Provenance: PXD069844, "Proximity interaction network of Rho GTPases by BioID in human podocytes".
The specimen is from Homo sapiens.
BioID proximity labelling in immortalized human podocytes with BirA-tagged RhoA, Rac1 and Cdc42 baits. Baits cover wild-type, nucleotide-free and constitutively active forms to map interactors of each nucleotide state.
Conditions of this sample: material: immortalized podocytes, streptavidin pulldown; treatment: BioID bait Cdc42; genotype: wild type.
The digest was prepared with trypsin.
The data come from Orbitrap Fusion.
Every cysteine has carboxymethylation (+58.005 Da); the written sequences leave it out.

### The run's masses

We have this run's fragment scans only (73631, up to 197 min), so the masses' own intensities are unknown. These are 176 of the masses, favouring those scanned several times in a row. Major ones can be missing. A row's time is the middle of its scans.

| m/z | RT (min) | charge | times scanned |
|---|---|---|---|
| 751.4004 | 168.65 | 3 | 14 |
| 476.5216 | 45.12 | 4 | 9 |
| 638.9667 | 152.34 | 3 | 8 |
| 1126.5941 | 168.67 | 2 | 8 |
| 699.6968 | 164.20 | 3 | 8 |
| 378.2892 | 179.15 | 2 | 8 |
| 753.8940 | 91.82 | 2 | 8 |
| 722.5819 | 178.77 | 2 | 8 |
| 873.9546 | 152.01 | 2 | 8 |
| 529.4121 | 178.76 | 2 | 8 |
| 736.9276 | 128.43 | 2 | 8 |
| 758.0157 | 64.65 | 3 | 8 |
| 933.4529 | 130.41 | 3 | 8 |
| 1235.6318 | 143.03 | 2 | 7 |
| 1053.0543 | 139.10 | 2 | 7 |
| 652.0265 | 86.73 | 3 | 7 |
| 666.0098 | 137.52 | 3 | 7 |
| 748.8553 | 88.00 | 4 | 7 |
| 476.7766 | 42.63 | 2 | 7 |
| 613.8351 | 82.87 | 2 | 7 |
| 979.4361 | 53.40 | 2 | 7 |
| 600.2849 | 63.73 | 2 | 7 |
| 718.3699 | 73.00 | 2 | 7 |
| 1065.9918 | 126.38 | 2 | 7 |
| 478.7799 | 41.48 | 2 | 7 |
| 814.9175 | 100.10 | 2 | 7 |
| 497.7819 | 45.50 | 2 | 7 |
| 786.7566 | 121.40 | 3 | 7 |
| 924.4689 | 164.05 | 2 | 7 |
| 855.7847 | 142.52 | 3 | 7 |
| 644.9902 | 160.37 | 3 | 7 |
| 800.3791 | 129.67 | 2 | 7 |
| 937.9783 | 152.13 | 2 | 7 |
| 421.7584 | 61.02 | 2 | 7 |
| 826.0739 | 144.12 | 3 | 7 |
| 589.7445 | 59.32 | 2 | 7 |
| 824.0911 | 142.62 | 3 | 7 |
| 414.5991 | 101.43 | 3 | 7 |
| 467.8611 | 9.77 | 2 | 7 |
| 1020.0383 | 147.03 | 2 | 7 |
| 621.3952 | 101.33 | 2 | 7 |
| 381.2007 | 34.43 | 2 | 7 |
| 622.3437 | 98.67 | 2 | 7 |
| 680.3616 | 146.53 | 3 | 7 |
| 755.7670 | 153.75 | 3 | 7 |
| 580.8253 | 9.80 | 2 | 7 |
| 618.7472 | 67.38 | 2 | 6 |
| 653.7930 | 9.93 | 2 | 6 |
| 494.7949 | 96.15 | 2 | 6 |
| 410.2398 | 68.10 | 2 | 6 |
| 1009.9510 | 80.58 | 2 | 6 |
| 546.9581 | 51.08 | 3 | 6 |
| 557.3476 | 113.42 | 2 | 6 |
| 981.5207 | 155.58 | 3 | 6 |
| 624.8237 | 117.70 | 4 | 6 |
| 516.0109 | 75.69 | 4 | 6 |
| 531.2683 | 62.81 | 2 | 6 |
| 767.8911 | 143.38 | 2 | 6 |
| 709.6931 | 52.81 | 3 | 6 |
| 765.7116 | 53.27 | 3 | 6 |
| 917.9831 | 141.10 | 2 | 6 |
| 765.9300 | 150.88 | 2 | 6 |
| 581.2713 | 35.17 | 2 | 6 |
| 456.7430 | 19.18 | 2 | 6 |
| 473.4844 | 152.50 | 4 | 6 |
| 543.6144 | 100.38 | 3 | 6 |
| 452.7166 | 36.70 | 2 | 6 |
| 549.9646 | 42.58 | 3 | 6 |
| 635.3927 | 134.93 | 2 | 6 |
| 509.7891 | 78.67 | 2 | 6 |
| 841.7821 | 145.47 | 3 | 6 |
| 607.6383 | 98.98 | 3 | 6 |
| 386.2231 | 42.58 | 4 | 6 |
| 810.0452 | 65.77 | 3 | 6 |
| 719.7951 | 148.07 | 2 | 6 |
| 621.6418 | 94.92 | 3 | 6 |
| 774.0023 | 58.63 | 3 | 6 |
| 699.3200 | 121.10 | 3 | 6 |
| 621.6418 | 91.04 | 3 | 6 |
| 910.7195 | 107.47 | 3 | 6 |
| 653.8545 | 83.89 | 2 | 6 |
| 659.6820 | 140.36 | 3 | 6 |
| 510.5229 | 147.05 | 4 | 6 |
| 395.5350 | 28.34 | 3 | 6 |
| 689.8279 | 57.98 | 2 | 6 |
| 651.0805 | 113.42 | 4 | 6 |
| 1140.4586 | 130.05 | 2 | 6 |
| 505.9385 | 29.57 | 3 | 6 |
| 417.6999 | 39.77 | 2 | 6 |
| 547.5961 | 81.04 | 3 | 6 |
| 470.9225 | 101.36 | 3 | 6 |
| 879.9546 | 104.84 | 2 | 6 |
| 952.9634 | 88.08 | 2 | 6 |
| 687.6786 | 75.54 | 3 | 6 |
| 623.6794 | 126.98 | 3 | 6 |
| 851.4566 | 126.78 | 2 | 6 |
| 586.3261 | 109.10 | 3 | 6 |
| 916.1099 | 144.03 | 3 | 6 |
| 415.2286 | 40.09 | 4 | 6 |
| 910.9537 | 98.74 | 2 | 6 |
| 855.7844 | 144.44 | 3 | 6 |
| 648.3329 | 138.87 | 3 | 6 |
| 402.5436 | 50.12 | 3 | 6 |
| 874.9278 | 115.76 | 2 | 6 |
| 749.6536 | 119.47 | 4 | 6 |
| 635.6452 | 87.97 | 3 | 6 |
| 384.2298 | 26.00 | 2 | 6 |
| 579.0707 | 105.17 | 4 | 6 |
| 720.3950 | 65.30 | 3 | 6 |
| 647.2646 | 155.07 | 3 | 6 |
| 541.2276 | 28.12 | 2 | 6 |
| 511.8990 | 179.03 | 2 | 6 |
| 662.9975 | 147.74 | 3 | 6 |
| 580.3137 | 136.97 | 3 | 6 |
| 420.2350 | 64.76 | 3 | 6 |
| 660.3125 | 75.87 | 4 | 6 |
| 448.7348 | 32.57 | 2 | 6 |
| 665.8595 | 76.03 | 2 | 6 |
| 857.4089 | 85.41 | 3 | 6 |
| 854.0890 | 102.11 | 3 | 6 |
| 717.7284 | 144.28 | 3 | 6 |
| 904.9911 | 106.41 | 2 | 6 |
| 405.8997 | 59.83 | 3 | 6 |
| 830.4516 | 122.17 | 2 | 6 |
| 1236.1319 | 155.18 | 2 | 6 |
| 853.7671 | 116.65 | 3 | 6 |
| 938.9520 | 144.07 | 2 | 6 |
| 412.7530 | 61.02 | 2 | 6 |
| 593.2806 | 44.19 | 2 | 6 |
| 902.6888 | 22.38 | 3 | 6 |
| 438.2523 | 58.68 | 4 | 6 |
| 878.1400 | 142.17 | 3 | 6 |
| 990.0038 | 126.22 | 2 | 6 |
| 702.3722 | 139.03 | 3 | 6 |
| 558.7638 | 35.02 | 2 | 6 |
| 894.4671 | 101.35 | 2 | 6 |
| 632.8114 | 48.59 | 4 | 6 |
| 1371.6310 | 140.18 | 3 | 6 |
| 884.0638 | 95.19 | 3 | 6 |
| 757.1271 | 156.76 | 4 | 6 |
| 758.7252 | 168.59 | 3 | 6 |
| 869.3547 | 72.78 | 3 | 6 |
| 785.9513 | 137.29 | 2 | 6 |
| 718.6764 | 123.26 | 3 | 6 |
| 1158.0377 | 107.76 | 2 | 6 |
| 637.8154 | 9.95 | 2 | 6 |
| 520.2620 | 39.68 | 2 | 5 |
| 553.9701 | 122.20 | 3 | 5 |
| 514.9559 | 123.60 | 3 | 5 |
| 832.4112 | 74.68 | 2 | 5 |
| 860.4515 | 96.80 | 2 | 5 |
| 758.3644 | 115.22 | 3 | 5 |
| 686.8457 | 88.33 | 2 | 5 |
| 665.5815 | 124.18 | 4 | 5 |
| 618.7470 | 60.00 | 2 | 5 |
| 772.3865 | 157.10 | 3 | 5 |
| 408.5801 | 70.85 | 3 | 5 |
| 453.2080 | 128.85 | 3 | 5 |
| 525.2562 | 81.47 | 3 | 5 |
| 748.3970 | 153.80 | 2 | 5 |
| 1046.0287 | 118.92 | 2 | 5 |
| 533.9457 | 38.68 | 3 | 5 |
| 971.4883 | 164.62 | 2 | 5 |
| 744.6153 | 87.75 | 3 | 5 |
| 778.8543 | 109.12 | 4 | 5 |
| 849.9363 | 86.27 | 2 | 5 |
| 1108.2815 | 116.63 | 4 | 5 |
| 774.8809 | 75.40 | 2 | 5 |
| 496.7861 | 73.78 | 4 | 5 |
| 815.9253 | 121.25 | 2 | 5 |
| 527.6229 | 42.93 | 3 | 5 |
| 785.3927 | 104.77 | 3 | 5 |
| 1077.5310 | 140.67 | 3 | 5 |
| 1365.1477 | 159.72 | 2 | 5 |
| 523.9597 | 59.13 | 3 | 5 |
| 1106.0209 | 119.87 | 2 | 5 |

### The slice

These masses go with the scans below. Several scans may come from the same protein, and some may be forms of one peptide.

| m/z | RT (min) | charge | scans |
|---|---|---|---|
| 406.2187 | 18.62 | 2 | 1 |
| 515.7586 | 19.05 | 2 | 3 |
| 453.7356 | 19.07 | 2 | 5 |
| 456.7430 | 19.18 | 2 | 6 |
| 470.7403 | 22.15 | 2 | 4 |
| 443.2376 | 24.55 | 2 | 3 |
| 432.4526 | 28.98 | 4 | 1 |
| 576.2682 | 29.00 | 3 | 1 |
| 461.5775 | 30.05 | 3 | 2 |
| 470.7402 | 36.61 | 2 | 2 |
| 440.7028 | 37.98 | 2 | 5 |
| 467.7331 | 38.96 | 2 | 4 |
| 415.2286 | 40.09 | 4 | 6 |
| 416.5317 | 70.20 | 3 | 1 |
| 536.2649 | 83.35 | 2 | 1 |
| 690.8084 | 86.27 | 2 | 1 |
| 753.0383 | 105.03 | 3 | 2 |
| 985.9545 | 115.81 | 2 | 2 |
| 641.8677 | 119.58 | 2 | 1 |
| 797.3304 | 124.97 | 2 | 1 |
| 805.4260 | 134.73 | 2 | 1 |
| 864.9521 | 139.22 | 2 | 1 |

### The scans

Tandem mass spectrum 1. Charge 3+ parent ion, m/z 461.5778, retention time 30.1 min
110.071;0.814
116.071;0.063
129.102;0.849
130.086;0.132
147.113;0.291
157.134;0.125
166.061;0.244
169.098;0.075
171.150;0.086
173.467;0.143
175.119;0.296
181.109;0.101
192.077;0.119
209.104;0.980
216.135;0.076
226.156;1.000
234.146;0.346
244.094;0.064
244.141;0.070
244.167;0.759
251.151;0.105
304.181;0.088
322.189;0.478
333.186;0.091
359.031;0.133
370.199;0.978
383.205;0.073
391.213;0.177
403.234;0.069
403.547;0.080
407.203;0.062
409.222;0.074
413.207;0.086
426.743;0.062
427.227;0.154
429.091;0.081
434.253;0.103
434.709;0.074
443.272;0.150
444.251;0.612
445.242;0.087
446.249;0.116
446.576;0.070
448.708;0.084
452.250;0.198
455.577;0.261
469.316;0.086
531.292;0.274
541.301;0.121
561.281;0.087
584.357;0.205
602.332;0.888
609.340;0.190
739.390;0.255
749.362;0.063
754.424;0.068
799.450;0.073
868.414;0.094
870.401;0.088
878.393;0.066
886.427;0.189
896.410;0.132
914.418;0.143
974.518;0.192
Candidates: {"(fo)-HGFREGTTPKPK": "speculative, 35%"}
Fragment assignments:
m/z 110.071: imm(H)
m/z 129.102: y1-H2O
m/z 130.086: y1-NH3
m/z 147.113: y1
m/z 166.061: b1
m/z 226.156: y2-H2O
m/z 244.167: y2
m/z 448.708: b8-H2O²⁺
m/z 455.577: prec-H2O³⁺
m/z 469.316: y4
m/z 561.281: b10-H2O²⁺
m/z 609.340: y11²⁺
m/z 886.427: a8
m/z 896.410: b8-H2O
m/z 914.418: b8

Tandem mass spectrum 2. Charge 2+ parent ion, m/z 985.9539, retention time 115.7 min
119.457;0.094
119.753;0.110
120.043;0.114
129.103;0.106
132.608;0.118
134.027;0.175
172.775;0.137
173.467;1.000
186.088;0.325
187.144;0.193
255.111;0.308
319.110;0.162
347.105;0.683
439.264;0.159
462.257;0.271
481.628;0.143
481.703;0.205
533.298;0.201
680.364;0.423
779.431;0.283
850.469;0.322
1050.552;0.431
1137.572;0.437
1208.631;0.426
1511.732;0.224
Candidates: {"ANCIDSTASAEAVFASEVK": "firm, 99%"}
Fragment assignments:
m/z 129.103: y1-H2O
m/z 186.088: b2
m/z 319.110: a3
m/z 347.105: b3
m/z 462.257: y4
m/z 533.298: y5
m/z 680.364: y6
m/z 779.431: y7
m/z 850.469: y8
m/z 1050.552: y10
m/z 1137.572: y11
m/z 1208.631: y12
m/z 1511.732: y15

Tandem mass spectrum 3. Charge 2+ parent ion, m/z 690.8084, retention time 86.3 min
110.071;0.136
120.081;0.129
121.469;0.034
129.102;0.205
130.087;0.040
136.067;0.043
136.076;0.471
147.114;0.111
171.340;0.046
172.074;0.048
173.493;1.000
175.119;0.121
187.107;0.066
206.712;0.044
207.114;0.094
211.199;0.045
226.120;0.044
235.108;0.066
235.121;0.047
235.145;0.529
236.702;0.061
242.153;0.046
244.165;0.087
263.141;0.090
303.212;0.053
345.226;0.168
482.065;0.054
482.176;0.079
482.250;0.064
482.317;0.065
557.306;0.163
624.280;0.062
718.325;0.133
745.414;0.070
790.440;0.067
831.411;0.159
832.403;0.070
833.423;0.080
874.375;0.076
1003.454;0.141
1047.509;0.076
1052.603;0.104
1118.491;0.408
Candidates: {"YVDGDLCPDGIR": "firm, 99%"}
Fragment assignments:
m/z 136.076: imm(Y)
m/z 175.119: y1
m/z 235.145: a2
m/z 263.141: b2
m/z 345.226: y3
m/z 557.306: y5
m/z 718.325: y6
m/z 831.411: y7
m/z 1003.454: y9
m/z 1118.491: y10

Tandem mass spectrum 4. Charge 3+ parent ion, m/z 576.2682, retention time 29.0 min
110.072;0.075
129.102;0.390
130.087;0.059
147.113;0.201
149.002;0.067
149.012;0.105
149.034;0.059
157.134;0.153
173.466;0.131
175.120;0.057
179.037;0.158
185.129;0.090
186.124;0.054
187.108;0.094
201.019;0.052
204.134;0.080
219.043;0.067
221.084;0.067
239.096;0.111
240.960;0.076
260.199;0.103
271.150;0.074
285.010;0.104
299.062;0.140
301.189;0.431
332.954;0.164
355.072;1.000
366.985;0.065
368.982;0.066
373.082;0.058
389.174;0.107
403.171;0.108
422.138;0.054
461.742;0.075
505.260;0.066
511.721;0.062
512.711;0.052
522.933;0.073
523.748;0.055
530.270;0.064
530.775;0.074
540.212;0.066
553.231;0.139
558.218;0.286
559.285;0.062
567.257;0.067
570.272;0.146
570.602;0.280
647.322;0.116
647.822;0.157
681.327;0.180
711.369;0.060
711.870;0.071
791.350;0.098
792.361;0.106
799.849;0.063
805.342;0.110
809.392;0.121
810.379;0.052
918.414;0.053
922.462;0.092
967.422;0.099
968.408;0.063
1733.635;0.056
Candidates: {"CGSKAYHLQKSTCGK": "firm, 99%"}
Fragment assignments:
m/z 110.072: imm(H)
m/z 129.102: y1-H2O
m/z 130.087: y1-NH3
m/z 147.113: y1
m/z 186.124: y2-H2O
m/z 187.108: y2-NH3
m/z 204.134: y2
m/z 219.043: b2
m/z 403.171: b7²⁺
m/z 461.742: y8²⁺
m/z 523.748: b9²⁺
m/z 530.270: y9²⁺
m/z 530.775: y9²⁺ 13C
m/z 553.231: y5
m/z 570.272: prec-H2O³⁺
m/z 570.602: prec-NH3³⁺
m/z 647.322: y11²⁺
m/z 647.822: y11²⁺ 13C
m/z 681.327: y6
m/z 711.369: y12²⁺
m/z 711.870: y12²⁺ 13C
m/z 792.361: y7-NH3
m/z 805.342: b7
m/z 809.392: y7
m/z 918.414: b8
m/z 922.462: y8

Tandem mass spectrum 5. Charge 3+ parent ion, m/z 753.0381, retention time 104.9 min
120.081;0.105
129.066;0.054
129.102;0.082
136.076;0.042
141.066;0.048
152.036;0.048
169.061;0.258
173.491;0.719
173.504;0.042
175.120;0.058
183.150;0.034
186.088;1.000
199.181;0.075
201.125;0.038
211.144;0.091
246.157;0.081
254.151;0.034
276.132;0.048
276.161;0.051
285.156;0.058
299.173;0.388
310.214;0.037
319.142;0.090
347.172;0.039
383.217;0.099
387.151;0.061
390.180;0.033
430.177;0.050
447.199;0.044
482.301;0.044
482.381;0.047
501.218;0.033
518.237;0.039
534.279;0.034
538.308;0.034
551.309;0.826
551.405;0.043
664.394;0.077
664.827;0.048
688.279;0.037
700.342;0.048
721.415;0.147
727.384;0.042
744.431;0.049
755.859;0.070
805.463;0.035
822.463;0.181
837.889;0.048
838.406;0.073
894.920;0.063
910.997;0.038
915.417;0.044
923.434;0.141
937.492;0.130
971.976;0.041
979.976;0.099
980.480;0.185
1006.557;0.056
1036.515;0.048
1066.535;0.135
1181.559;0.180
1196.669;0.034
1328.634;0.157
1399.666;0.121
Candidates: {"GQIIGNFQAFDEDTGLPAHAR": "firm, 99%"}
Fragment assignments:
m/z 120.081: imm(F)
m/z 169.061: b2-NH3
m/z 175.120: y1
m/z 183.150: int(LP-CO)
m/z 186.088: b2
m/z 211.144: int(LP)
m/z 246.157: y2
m/z 276.161: y5²⁺
m/z 285.156: int(IGN)
m/z 299.173: b3
m/z 319.142: int(GNF)
m/z 347.172: int(FQA)
m/z 383.217: y3
m/z 390.180: int(NFQ)
m/z 447.199: int(GNFQ)
m/z 534.279: y5-NH3
m/z 551.309: y5
m/z 664.394: y6
m/z 664.827: y12²⁺
m/z 700.342: y13²⁺
m/z 721.415: y7
m/z 755.859: y14-NH3²⁺
m/z 822.463: y8
m/z 894.920: y16²⁺
m/z 923.434: y17²⁺
m/z 937.492: y9
m/z 979.976: y18²⁺
m/z 980.480: y18²⁺ 13C
m/z 1036.515: y19²⁺
m/z 1066.535: y10
m/z 1181.559: y11
m/z 1328.634: y12
m/z 1399.666: y13

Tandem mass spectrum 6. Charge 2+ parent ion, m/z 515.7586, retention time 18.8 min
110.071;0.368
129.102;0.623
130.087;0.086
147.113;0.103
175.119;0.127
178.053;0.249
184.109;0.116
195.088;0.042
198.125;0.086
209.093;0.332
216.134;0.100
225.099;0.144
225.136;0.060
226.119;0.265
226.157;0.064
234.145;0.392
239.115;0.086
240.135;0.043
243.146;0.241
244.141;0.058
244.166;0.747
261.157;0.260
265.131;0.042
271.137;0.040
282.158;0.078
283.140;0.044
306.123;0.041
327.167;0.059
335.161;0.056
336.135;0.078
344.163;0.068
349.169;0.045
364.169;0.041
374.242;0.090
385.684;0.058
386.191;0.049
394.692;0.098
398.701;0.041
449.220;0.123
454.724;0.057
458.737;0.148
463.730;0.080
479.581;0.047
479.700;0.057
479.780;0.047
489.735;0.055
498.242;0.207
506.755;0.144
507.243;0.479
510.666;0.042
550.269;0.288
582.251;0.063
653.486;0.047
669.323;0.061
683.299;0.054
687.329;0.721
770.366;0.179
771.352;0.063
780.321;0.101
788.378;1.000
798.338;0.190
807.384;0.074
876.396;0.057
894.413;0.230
Candidates: {"NKTHTLCR": "firm, 99%"}
Fragment assignments:
m/z 110.071: imm(H)
m/z 175.119: y1
m/z 225.136: b2-H2O
m/z 226.119: b2-NH3
m/z 239.115: int(TH)
m/z 243.146: b2
m/z 283.140: b5-NH3²⁺
m/z 327.167: b3-NH3
m/z 335.161: y5-H2O²⁺
m/z 336.135: y2
m/z 344.163: y5²⁺
m/z 385.684: y6-H2O²⁺
m/z 394.692: y6²⁺
m/z 449.220: y3
m/z 458.737: y7²⁺
m/z 506.755: prec-H2O²⁺
m/z 507.243: prec-NH3²⁺
m/z 550.269: y4
m/z 669.323: y5-H2O
m/z 687.329: y5
m/z 770.366: y6-H2O
m/z 771.352: y6-NH3
m/z 788.378: y6

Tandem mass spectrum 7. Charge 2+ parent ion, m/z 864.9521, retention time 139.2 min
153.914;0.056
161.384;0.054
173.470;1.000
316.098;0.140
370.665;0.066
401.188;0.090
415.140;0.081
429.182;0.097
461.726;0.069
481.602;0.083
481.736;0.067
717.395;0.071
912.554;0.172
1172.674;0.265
Candidates: {"(pyro)-QM(ox)GLQPYPEILVVSR": "good, 90%"}
Fragment assignments:
m/z 316.098: b3
m/z 401.188: a4
m/z 429.182: b4
m/z 912.554: y8
m/z 1172.674: y10

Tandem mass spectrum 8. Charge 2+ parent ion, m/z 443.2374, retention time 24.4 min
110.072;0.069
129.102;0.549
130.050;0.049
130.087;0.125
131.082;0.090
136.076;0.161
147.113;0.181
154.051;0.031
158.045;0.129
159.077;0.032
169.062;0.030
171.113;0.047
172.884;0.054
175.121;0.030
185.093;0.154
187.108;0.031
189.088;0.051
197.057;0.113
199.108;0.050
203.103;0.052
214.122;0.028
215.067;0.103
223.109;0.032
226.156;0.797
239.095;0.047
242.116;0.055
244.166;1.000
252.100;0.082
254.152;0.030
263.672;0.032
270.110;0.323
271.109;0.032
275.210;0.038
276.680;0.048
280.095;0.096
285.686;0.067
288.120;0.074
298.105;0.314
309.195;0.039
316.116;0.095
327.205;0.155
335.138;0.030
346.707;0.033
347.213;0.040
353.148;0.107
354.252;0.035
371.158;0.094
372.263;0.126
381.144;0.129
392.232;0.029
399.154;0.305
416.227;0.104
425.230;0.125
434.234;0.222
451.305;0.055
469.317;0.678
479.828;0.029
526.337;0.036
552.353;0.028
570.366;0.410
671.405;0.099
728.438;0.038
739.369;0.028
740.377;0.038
Candidates: {"(fo)-EGTTPKPK": "good, 90%"}
Fragment assignments:
m/z 129.102: y1-H2O
m/z 130.050: a1
m/z 130.087: y1-NH3
m/z 131.082: int(GT-CO)
m/z 147.113: y1
m/z 158.045: b1
m/z 159.077: int(GT)
m/z 171.113: int(TP-CO)
m/z 185.093: int(TT-H2O)
m/z 197.057: b2-H2O
m/z 199.108: int(TP)
m/z 203.103: int(TT)
m/z 215.067: b2
m/z 226.156: y2-H2O
m/z 244.166: y2
m/z 276.680: y5-H2O²⁺
m/z 285.686: y5²⁺
m/z 288.120: a3
m/z 298.105: b3-H2O
m/z 316.116: b3
m/z 327.205: y6-H2O²⁺
m/z 354.252: y3-H2O
m/z 372.263: y3
m/z 399.154: b4-H2O
m/z 434.234: prec-H2O²⁺
m/z 451.305: y4-H2O
m/z 469.317: y4
m/z 552.353: y5-H2O
m/z 570.366: y5
m/z 671.405: y6
m/z 728.438: y7
m/z 739.369: b7

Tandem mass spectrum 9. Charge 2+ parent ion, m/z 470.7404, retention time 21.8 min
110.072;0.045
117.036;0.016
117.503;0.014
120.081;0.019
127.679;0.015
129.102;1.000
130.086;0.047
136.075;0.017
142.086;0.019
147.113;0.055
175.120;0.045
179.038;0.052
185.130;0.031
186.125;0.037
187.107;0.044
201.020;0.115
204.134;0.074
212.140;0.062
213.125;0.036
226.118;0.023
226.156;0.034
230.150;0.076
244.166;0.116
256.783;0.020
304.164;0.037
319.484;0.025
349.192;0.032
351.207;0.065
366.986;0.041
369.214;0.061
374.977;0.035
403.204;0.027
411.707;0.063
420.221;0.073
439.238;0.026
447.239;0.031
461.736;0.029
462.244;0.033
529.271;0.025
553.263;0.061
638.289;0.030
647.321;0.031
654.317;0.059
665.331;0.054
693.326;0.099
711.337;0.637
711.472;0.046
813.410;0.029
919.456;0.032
Candidates: {"TKGTS(fo)SFGK": "tentative, 45%", "TKGTSS(fo)FGK": "tentative, 45%"}
Fragment assignments (first sequence):
m/z 120.081: imm(F)
m/z 129.102: y1-H2O
m/z 130.086: y1-NH3
m/z 147.113: y1
m/z 186.125: y2-H2O
m/z 187.107: y2-NH3
m/z 204.134: y2
m/z 212.140: b2-H2O
m/z 213.125: b2-NH3
m/z 230.150: b2
m/z 351.207: y3
m/z 411.707: y8-NH3²⁺
m/z 420.221: y8²⁺
m/z 461.736: prec-H2O²⁺
m/z 553.263: y5
m/z 654.317: y6
m/z 693.326: y7-H2O
m/z 711.337: y7

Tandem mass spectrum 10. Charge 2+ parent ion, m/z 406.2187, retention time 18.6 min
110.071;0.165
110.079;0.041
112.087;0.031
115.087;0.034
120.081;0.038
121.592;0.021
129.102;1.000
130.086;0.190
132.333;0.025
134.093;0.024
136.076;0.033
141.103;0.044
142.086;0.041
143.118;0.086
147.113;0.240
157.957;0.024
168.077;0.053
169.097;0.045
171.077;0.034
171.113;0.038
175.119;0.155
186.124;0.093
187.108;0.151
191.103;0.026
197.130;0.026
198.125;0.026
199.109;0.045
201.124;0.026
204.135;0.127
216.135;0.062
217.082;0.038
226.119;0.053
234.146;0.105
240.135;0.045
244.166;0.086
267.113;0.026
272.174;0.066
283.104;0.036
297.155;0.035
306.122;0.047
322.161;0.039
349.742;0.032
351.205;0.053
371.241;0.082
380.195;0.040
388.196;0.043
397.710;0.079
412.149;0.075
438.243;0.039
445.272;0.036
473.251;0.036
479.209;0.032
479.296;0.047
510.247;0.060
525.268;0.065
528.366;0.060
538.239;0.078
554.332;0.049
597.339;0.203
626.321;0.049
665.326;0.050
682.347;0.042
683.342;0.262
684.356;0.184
Candidates: {"KGTSSFGK": "firm, 99%"}
Fragment assignments:
m/z 120.081: imm(F)
m/z 129.102: y1-H2O
m/z 130.086: y1-NH3
m/z 147.113: y1
m/z 169.097: b2-NH3
m/z 186.124: b2
m/z 187.108: y2-NH3
m/z 204.135: y2
m/z 351.205: y3
m/z 397.710: prec-NH3²⁺
m/z 438.243: y4
m/z 525.268: y5
m/z 626.321: y6
m/z 665.326: b7
m/z 683.342: y7

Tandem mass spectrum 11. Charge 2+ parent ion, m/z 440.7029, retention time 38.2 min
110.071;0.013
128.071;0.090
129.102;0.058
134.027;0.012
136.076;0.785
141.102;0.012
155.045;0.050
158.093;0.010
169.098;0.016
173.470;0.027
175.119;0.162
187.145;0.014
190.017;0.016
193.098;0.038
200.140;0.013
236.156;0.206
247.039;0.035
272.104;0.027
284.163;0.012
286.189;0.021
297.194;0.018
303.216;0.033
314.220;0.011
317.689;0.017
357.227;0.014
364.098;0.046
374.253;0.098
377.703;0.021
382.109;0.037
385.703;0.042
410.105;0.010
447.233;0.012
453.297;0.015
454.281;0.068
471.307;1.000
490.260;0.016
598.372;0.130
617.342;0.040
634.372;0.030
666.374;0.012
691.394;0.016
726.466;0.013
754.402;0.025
Candidates: {"(fo)-CGYPAKR": "good, 90%"}
Fragment assignments:
m/z 136.076: imm(Y)
m/z 141.102: int(PA-CO)
m/z 158.093: y1-NH3
m/z 169.098: int(PA)
m/z 175.119: y1
m/z 190.017: b1
m/z 200.140: int(AK)
m/z 236.156: y4²⁺
m/z 247.039: b2
m/z 286.189: y2-NH3
m/z 297.194: int(PAK)
m/z 303.216: y2
m/z 317.689: y5²⁺
m/z 357.227: y3-NH3
m/z 374.253: y3
m/z 382.109: a3
m/z 410.105: b3
m/z 453.297: y4-H2O
m/z 454.281: y4-NH3
m/z 471.307: y4
m/z 617.342: y5-NH3
m/z 634.372: y5
m/z 691.394: y6

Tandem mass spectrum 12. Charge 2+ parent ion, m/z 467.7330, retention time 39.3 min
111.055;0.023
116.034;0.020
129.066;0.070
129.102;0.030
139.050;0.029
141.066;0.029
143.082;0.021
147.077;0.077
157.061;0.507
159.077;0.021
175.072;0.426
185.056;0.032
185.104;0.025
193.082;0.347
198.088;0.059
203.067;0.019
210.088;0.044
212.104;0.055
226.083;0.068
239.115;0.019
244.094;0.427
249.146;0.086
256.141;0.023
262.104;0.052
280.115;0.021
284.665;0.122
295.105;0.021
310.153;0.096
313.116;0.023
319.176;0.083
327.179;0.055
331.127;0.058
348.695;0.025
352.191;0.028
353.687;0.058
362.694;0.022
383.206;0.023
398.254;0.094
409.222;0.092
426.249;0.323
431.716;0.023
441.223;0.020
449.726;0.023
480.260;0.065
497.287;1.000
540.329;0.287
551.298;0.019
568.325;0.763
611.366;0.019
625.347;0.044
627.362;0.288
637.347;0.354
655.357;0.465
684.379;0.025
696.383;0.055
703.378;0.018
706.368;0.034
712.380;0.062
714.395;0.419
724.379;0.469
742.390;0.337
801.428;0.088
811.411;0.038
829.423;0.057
Candidates: {"(fo)-RAAVAASSSS": "good, 85%"}
Fragment assignments:
m/z 141.066: int(AS-H2O)
m/z 143.082: int(AA)
m/z 159.077: int(AS)
m/z 175.072: y2-H2O
m/z 185.104: b1
m/z 193.082: y2
m/z 239.115: b2-NH3
m/z 249.146: b5²⁺
m/z 256.141: b2
m/z 262.104: y3-H2O
m/z 280.115: y3
m/z 284.665: b6²⁺
m/z 310.153: b3-NH3
m/z 319.176: b7-H2O²⁺
m/z 327.179: b3
m/z 362.694: b8-H2O²⁺
m/z 398.254: a4
m/z 409.222: b4-NH3
m/z 426.249: b4
m/z 480.260: b5-NH3
m/z 497.287: b5
m/z 540.329: a6
m/z 551.298: b6-NH3
m/z 568.325: b6
m/z 627.362: a7
m/z 637.347: b7-H2O
m/z 655.357: b7
m/z 714.395: a8
m/z 724.379: b8-H2O
m/z 742.390: b8
m/z 801.428: a9
m/z 811.411: b9-H2O
m/z 829.423: b9

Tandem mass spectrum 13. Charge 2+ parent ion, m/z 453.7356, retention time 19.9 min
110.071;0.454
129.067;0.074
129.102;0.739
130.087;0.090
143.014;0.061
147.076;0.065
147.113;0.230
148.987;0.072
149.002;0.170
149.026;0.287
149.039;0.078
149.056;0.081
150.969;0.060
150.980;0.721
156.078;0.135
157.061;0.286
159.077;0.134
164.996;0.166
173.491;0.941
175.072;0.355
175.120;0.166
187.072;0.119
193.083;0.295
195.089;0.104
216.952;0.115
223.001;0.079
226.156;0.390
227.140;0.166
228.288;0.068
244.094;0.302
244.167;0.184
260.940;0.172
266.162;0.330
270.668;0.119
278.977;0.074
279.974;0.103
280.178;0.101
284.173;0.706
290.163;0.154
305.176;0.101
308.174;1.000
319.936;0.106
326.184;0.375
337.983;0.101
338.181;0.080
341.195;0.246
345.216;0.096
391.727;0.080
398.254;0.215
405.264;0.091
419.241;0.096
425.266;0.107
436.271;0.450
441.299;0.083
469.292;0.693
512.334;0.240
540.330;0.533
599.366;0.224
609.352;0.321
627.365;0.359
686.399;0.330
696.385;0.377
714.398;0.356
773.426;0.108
Compared with scan 12, this peptide measures about 27.99 Da lighter. Recurring here: scan 12's y2. Shifted by that mass, divided by the ion's charge: scan 12's b4 to 398.254, b5 to 469.292, b6 to 540.330, b6²⁺ to 270.668, b7 to 627.365.
Candidates: {"RAAVAASSSS": "firm, 99%"}
Fragment assignments:
m/z 175.072: y2-H2O
m/z 193.083: y2
m/z 270.668: b6²⁺
m/z 305.176: b7-H2O²⁺
m/z 398.254: b4
m/z 441.299: a5
m/z 469.292: b5
m/z 512.334: a6
m/z 540.330: b6
m/z 599.366: a7
m/z 609.352: b7-H2O
m/z 627.365: b7
m/z 686.399: a8
m/z 696.385: b8-H2O
m/z 714.398: b8

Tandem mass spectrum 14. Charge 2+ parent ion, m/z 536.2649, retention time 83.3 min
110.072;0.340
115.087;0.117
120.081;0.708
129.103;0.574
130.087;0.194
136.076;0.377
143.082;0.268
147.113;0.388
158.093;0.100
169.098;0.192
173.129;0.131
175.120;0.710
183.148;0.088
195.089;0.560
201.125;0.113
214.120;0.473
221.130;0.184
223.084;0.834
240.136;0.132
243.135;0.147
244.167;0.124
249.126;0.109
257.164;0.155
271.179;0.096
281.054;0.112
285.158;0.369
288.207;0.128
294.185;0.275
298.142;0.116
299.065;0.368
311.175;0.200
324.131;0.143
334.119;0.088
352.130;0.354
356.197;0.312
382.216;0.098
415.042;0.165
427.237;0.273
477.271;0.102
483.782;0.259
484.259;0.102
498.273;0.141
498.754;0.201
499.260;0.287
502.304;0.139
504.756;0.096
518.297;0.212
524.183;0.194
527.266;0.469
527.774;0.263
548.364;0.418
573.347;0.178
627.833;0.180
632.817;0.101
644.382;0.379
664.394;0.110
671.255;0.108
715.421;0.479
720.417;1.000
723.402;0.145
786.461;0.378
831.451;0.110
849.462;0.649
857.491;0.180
Candidates: {"(fo)-GHEGDFLIR": "good, 85%"}
Fragment assignments:
m/z 110.072: imm(H)
m/z 120.081: imm(F)
m/z 158.093: y1-NH3
m/z 175.120: y1
m/z 195.089: a2
m/z 223.084: b2
m/z 271.179: y2-NH3
m/z 288.207: y2
m/z 324.131: a3
m/z 334.119: b3-H2O
m/z 352.130: b3
m/z 524.183: b5
m/z 527.266: prec-H2O²⁺
m/z 548.364: y4
m/z 671.255: b6
m/z 720.417: y6
m/z 831.451: y7-H2O
m/z 849.462: y7

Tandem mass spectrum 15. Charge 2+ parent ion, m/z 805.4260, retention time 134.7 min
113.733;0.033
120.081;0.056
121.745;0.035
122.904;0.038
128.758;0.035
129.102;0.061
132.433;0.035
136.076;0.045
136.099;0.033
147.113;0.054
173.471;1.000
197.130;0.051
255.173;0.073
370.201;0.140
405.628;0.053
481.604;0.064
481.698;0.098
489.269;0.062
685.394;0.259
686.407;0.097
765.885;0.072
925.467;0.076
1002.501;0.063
Candidates: {"(fo)-ILDVNDNIPVVENK": "tentative, 40%"}
Fragment assignments:
m/z 129.102: y1-H2O
m/z 147.113: y1
m/z 255.173: b2
m/z 370.201: b3
m/z 489.269: y4
m/z 685.394: y6
m/z 925.467: b8

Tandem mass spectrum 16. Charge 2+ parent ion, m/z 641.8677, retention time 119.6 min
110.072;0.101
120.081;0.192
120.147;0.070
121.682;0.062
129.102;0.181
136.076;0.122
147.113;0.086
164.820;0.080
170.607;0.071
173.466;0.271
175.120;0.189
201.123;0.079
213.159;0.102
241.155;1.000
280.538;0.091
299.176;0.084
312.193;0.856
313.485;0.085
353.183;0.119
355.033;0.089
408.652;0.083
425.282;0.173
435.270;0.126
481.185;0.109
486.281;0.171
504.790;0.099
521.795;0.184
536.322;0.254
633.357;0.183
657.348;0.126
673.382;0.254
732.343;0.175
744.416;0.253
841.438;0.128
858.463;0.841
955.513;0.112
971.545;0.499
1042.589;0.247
Candidates: {"(fo)-IVALNAHTFLR": "good, 90%"}
Fragment assignments:
m/z 110.072: imm(H)
m/z 120.081: imm(F)
m/z 175.120: y1
m/z 213.159: a2
m/z 241.155: b2
m/z 312.193: b3
m/z 425.282: b4
m/z 435.270: y3
m/z 486.281: y8²⁺
m/z 521.795: y9²⁺
m/z 536.322: y4
m/z 633.357: prec-NH3²⁺
m/z 673.382: y5
m/z 744.416: y6
m/z 841.438: y7-NH3
m/z 858.463: y7
m/z 971.545: y8
m/z 1042.589: y9

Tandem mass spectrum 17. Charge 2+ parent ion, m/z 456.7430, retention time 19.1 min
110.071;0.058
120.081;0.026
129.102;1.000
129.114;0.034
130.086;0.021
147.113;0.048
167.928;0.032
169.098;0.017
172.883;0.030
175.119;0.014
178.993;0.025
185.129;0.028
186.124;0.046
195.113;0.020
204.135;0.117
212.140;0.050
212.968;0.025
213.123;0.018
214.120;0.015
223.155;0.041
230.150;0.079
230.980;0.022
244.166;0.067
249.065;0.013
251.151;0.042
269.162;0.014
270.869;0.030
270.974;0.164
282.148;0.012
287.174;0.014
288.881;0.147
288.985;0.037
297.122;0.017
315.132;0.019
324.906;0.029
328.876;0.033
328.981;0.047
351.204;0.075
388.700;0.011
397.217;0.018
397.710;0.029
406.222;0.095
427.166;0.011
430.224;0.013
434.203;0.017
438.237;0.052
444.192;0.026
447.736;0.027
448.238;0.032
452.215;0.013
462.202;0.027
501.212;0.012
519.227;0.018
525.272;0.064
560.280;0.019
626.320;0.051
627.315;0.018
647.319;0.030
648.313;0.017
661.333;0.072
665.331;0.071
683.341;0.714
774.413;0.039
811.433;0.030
Compared with scan 10, the neutral mass is about 101.05 Da heavier. Recurring here: that scan's y1, y2, y3, y4, y5, y6 and y7. Moved by the same mass: that scan's b2 to 287.174 (b3 here).
Candidates: {"TKGTSSFGK": "firm, 99%"}
Fragment assignments:
m/z 120.081: imm(F)
m/z 129.102: y1-H2O
m/z 130.086: y1-NH3
m/z 147.113: y1
m/z 186.124: y2-H2O
m/z 204.135: y2
m/z 212.140: b2-H2O
m/z 213.123: b2-NH3
m/z 230.150: b2
m/z 269.162: b3-H2O
m/z 287.174: b3
m/z 351.204: y3
m/z 397.217: y8-H2O²⁺
m/z 397.710: y8-NH3²⁺
m/z 406.222: y8²⁺
m/z 438.237: y4
m/z 447.736: prec-H2O²⁺
m/z 448.238: prec-NH3²⁺
m/z 525.272: y5
m/z 626.320: y6
m/z 665.331: y7-H2O
m/z 683.341: y7
m/z 811.433: y8

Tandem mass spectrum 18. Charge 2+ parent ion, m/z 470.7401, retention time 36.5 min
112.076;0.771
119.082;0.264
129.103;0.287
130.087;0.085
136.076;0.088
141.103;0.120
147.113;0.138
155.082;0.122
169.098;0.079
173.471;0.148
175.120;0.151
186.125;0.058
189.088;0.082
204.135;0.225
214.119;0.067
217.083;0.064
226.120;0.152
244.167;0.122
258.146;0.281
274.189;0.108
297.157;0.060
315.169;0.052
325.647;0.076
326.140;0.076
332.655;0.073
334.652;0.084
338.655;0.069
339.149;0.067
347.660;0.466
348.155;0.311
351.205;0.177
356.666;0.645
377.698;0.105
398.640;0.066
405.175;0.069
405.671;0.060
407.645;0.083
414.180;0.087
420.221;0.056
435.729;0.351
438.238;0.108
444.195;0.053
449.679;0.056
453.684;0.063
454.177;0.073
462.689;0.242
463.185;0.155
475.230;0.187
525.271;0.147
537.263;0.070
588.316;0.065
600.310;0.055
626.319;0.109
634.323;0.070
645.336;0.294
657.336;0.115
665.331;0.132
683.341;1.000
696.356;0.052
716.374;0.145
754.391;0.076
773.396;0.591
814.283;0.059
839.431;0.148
Compared with scan 17, this peptide measures about 27.99 Da heavier. The peaks in common include that scan's y1, y2, y3, y4, y5, y6 and y7. Shifted by that mass, divided by the ion's charge: that scan's b2 to 258.146, b3 to 315.169, y8 to 839.431, y8²⁺ to 420.221.
Candidates: {"TK(fo)GTSSFGK": "fair, 80%", "(fo)-TKGTSSFGK": "speculative, 10%"}
Fragment assignments (first sequence):
m/z 129.103: y1-H2O
m/z 130.087: y1-NH3
m/z 147.113: y1
m/z 186.125: y2-H2O
m/z 204.135: y2
m/z 258.146: b2
m/z 297.157: b3-H2O
m/z 315.169: b3
m/z 351.205: y3
m/z 420.221: y8²⁺
m/z 438.238: y4
m/z 525.271: y5
m/z 626.319: y6
m/z 665.331: y7-H2O
m/z 683.341: y7
m/z 839.431: y8

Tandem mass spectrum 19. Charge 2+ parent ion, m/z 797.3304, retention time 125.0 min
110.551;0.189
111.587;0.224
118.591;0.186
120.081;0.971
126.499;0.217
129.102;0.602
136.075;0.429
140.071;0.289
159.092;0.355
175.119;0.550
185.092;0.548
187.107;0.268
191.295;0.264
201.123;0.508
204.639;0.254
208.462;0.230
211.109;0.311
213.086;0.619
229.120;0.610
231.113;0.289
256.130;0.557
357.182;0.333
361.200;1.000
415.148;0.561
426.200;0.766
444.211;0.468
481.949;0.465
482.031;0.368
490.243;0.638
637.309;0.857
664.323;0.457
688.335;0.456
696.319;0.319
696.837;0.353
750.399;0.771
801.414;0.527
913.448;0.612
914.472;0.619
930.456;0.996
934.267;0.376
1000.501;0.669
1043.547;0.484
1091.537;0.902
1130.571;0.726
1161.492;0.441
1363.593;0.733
Candidates: {"ETSDCSYLFEWR": "firm, 99%"}
Fragment assignments:
m/z 120.081: imm(F)
m/z 136.075: imm(Y)
m/z 159.092: imm(W)
m/z 175.119: y1
m/z 213.086: b2-H2O
m/z 361.200: y2
m/z 415.148: b4-H2O
m/z 490.243: y3
m/z 637.309: y4
m/z 750.399: y5
m/z 913.448: y6
m/z 1000.501: y7
m/z 1161.492: y8

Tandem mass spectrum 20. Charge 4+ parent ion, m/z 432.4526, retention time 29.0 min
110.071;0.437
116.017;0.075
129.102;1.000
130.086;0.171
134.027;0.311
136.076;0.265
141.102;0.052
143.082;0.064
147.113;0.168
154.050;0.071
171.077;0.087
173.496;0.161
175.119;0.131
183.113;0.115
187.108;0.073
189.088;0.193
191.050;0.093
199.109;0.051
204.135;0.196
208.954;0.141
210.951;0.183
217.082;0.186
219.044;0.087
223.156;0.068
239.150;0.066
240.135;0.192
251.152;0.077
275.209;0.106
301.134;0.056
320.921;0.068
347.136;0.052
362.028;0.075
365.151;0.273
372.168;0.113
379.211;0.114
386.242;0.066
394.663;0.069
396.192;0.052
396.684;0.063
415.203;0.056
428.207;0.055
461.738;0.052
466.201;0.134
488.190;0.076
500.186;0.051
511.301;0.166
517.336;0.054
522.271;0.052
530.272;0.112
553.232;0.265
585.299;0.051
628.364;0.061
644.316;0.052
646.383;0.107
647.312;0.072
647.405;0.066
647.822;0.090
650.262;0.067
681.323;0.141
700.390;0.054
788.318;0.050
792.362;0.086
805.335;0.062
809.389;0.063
Same neutral mass as scan 4, at another charge and at about the same time. Shared peaks include scan 4's y1, y2, y5, y6, y7, y8²⁺, y9²⁺ and y11²⁺.
Candidates: {"CGSKAYHLQKSTCGK": "firm, 99%"}
Fragment assignments:
m/z 110.071: imm(H)
m/z 129.102: y1-H2O
m/z 130.086: y1-NH3
m/z 134.027: a1
m/z 136.076: imm(Y)
m/z 147.113: y1
m/z 171.077: int(ST-H2O)
m/z 187.108: y2-NH3
m/z 189.088: int(ST)
m/z 191.050: a2
m/z 204.135: y2
m/z 219.044: b2
m/z 223.156: int(HL-CO)
m/z 251.152: int(HL)
m/z 365.151: y3
m/z 372.168: int(AYH)
m/z 379.211: int(HLQ)
m/z 396.192: y7-H2O²⁺
m/z 396.684: y7-NH3²⁺
m/z 461.738: y8²⁺
m/z 466.201: y4
m/z 488.190: b5-NH3
m/z 530.272: y9²⁺
m/z 553.232: y5
m/z 647.312: y11²⁺
m/z 650.262: b6-H2O
m/z 681.323: y6
m/z 788.318: b7-NH3
m/z 792.362: y7-NH3
m/z 805.335: b7
m/z 809.389: y7

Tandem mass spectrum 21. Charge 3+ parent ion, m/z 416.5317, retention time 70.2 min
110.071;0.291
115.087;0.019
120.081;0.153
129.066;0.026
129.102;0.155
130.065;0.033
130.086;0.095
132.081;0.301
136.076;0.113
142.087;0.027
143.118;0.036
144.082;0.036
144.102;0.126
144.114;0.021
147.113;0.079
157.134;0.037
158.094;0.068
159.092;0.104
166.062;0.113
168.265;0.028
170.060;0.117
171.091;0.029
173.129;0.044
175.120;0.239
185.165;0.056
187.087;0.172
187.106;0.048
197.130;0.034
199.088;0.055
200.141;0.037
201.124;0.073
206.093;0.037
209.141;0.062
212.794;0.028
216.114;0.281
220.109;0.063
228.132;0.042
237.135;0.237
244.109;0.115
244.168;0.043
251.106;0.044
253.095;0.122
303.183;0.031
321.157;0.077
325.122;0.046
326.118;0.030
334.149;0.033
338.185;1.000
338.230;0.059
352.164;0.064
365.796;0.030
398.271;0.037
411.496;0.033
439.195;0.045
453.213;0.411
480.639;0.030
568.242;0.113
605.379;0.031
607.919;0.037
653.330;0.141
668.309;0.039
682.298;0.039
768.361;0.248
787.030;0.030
Candidates: {"GWVHDSIDYR": "firm, 99%"}
Fragment assignments:
m/z 110.071: imm(H)
m/z 136.076: imm(Y)
m/z 158.094: y1-NH3
m/z 159.092: imm(W)
m/z 173.129: int(SI-CO)
m/z 175.120: y1
m/z 201.124: int(SI)
m/z 209.141: int(VH-CO)
m/z 216.114: a2
m/z 237.135: int(VH)
m/z 244.109: b2
m/z 253.095: int(HD)
m/z 321.157: y2-NH3
m/z 338.185: y2
m/z 352.164: int(VHD)
m/z 439.195: int(VHDS)
m/z 453.213: y3
m/z 653.330: y5
m/z 682.298: b6
m/z 768.361: y6

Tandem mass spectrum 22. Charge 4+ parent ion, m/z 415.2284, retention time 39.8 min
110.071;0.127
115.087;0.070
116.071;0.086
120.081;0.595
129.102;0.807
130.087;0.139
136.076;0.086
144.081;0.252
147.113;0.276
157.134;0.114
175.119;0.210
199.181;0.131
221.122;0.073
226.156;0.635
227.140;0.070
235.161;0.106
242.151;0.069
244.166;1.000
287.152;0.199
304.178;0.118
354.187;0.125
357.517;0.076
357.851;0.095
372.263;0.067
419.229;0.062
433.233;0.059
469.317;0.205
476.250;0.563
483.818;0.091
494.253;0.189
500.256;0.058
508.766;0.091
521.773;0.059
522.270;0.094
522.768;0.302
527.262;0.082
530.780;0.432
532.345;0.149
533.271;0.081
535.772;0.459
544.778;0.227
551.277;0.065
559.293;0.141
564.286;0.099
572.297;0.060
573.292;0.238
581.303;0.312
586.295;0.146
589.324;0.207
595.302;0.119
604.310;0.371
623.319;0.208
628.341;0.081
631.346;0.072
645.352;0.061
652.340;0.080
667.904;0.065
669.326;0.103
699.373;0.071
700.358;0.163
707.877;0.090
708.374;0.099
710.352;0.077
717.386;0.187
Compared with scan 8, the neutral mass is about 772.42 Da heavier. Recurring here: that scan's y1, y2, y3 and y4.
Candidates: {"FRHGFREGTTPKPK": "firm, 99%"}
Fragment assignments:
m/z 110.071: imm(H)
m/z 120.081: imm(F)
m/z 129.102: y1-H2O
m/z 130.087: y1-NH3
m/z 144.081: b2-NH3²⁺
m/z 147.113: y1
m/z 221.122: b3²⁺
m/z 226.156: y2-H2O
m/z 227.140: y2-NH3
m/z 235.161: y4²⁺
m/z 244.166: y2
m/z 287.152: b2-NH3
m/z 304.178: b2
m/z 372.263: y3
m/z 469.317: y4
m/z 494.253: b8²⁺
m/z 535.772: b9-H2O²⁺
m/z 544.778: b9²⁺
m/z 586.295: b10-H2O²⁺
m/z 595.302: b10²⁺
m/z 707.877: b12²⁺
m/z 708.374: b12²⁺ 13C

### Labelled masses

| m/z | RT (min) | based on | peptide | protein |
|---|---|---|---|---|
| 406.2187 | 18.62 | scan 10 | KGTSSFGK | RPL37 |
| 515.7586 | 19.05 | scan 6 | NKTHTLCR | RPL37 |
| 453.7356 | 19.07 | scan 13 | RAAVAASSSS | RPL37 |
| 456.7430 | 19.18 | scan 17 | TKGTSSFGK | RPL37 |
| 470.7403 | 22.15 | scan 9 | TKGTS(fo)SFGK (site uncertain) | RPL37 |
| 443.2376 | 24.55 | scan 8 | (fo)-EGTTPKPK | RPL37 |
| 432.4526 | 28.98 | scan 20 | CGSKAYHLQKSTCGK | RPL37 |
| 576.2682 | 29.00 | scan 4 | CGSKAYHLQKSTCGK | RPL37 |
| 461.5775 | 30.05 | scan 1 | (fo)-HGFREGTTPKPK (only a guess) | RPL37, if the peptide is right |
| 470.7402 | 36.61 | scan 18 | TK(fo)GTSSFGK (site uncertain) | RPL37 |
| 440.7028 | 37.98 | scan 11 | (fo)-CGYPAKR | RPL37 |
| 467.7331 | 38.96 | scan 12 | (fo)-RAAVAASSSS | RPL37 |
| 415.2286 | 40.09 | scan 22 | FRHGFREGTTPKPK | RPL37 |
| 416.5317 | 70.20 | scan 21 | GWVHDSIDYR | BAZ1B |
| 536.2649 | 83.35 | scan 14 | (fo)-GHEGDFLIR | NCK1 |
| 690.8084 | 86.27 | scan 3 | YVDGDLCPDGIR | IGF2R |
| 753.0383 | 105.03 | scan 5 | GQIIGNFQAFDEDTGLPAHAR | DSG2 |
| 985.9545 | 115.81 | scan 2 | ANCIDSTASAEAVFASEVK | FBL |
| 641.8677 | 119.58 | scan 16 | (fo)-IVALNAHTFLR | FBL (or a close relative) |
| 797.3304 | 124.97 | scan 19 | ETSDCSYLFEWR | IGF2R |
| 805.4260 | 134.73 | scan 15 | (fo)-ILDVNDNIPVVENK (only a guess) | DSG2, if the peptide is right |
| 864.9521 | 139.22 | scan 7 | (pyro)-QM(ox)GLQPYPEILVVSR | RIPK2 |

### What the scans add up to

- Scans 2 and 16: 2 peptides of rRNA 2'-O-methyltransferase fibrillarin (FBL, P22087). These scans cover residues 245-255 and 266-284 of its 321 residues. 1 of the peptides could also come from a close relative.
- Scans 3 and 19: 2 peptides of Cation-independent mannose-6-phosphate receptor (IGF2R, P11717). These scans cover residues 1345-1356 and 1455-1466 of its 2491 residues.
- Scans 4, 6, 8, 9, 10, 11, 12, 13, 17, 18, 20 and 22: 8 peptides of Large ribosomal subunit protein eL37 (RPL37, P61927). These scans cover residues 2-10, 13-20, 22-43 and 74-97 of its 97 residues. Scan 1 may belong here too.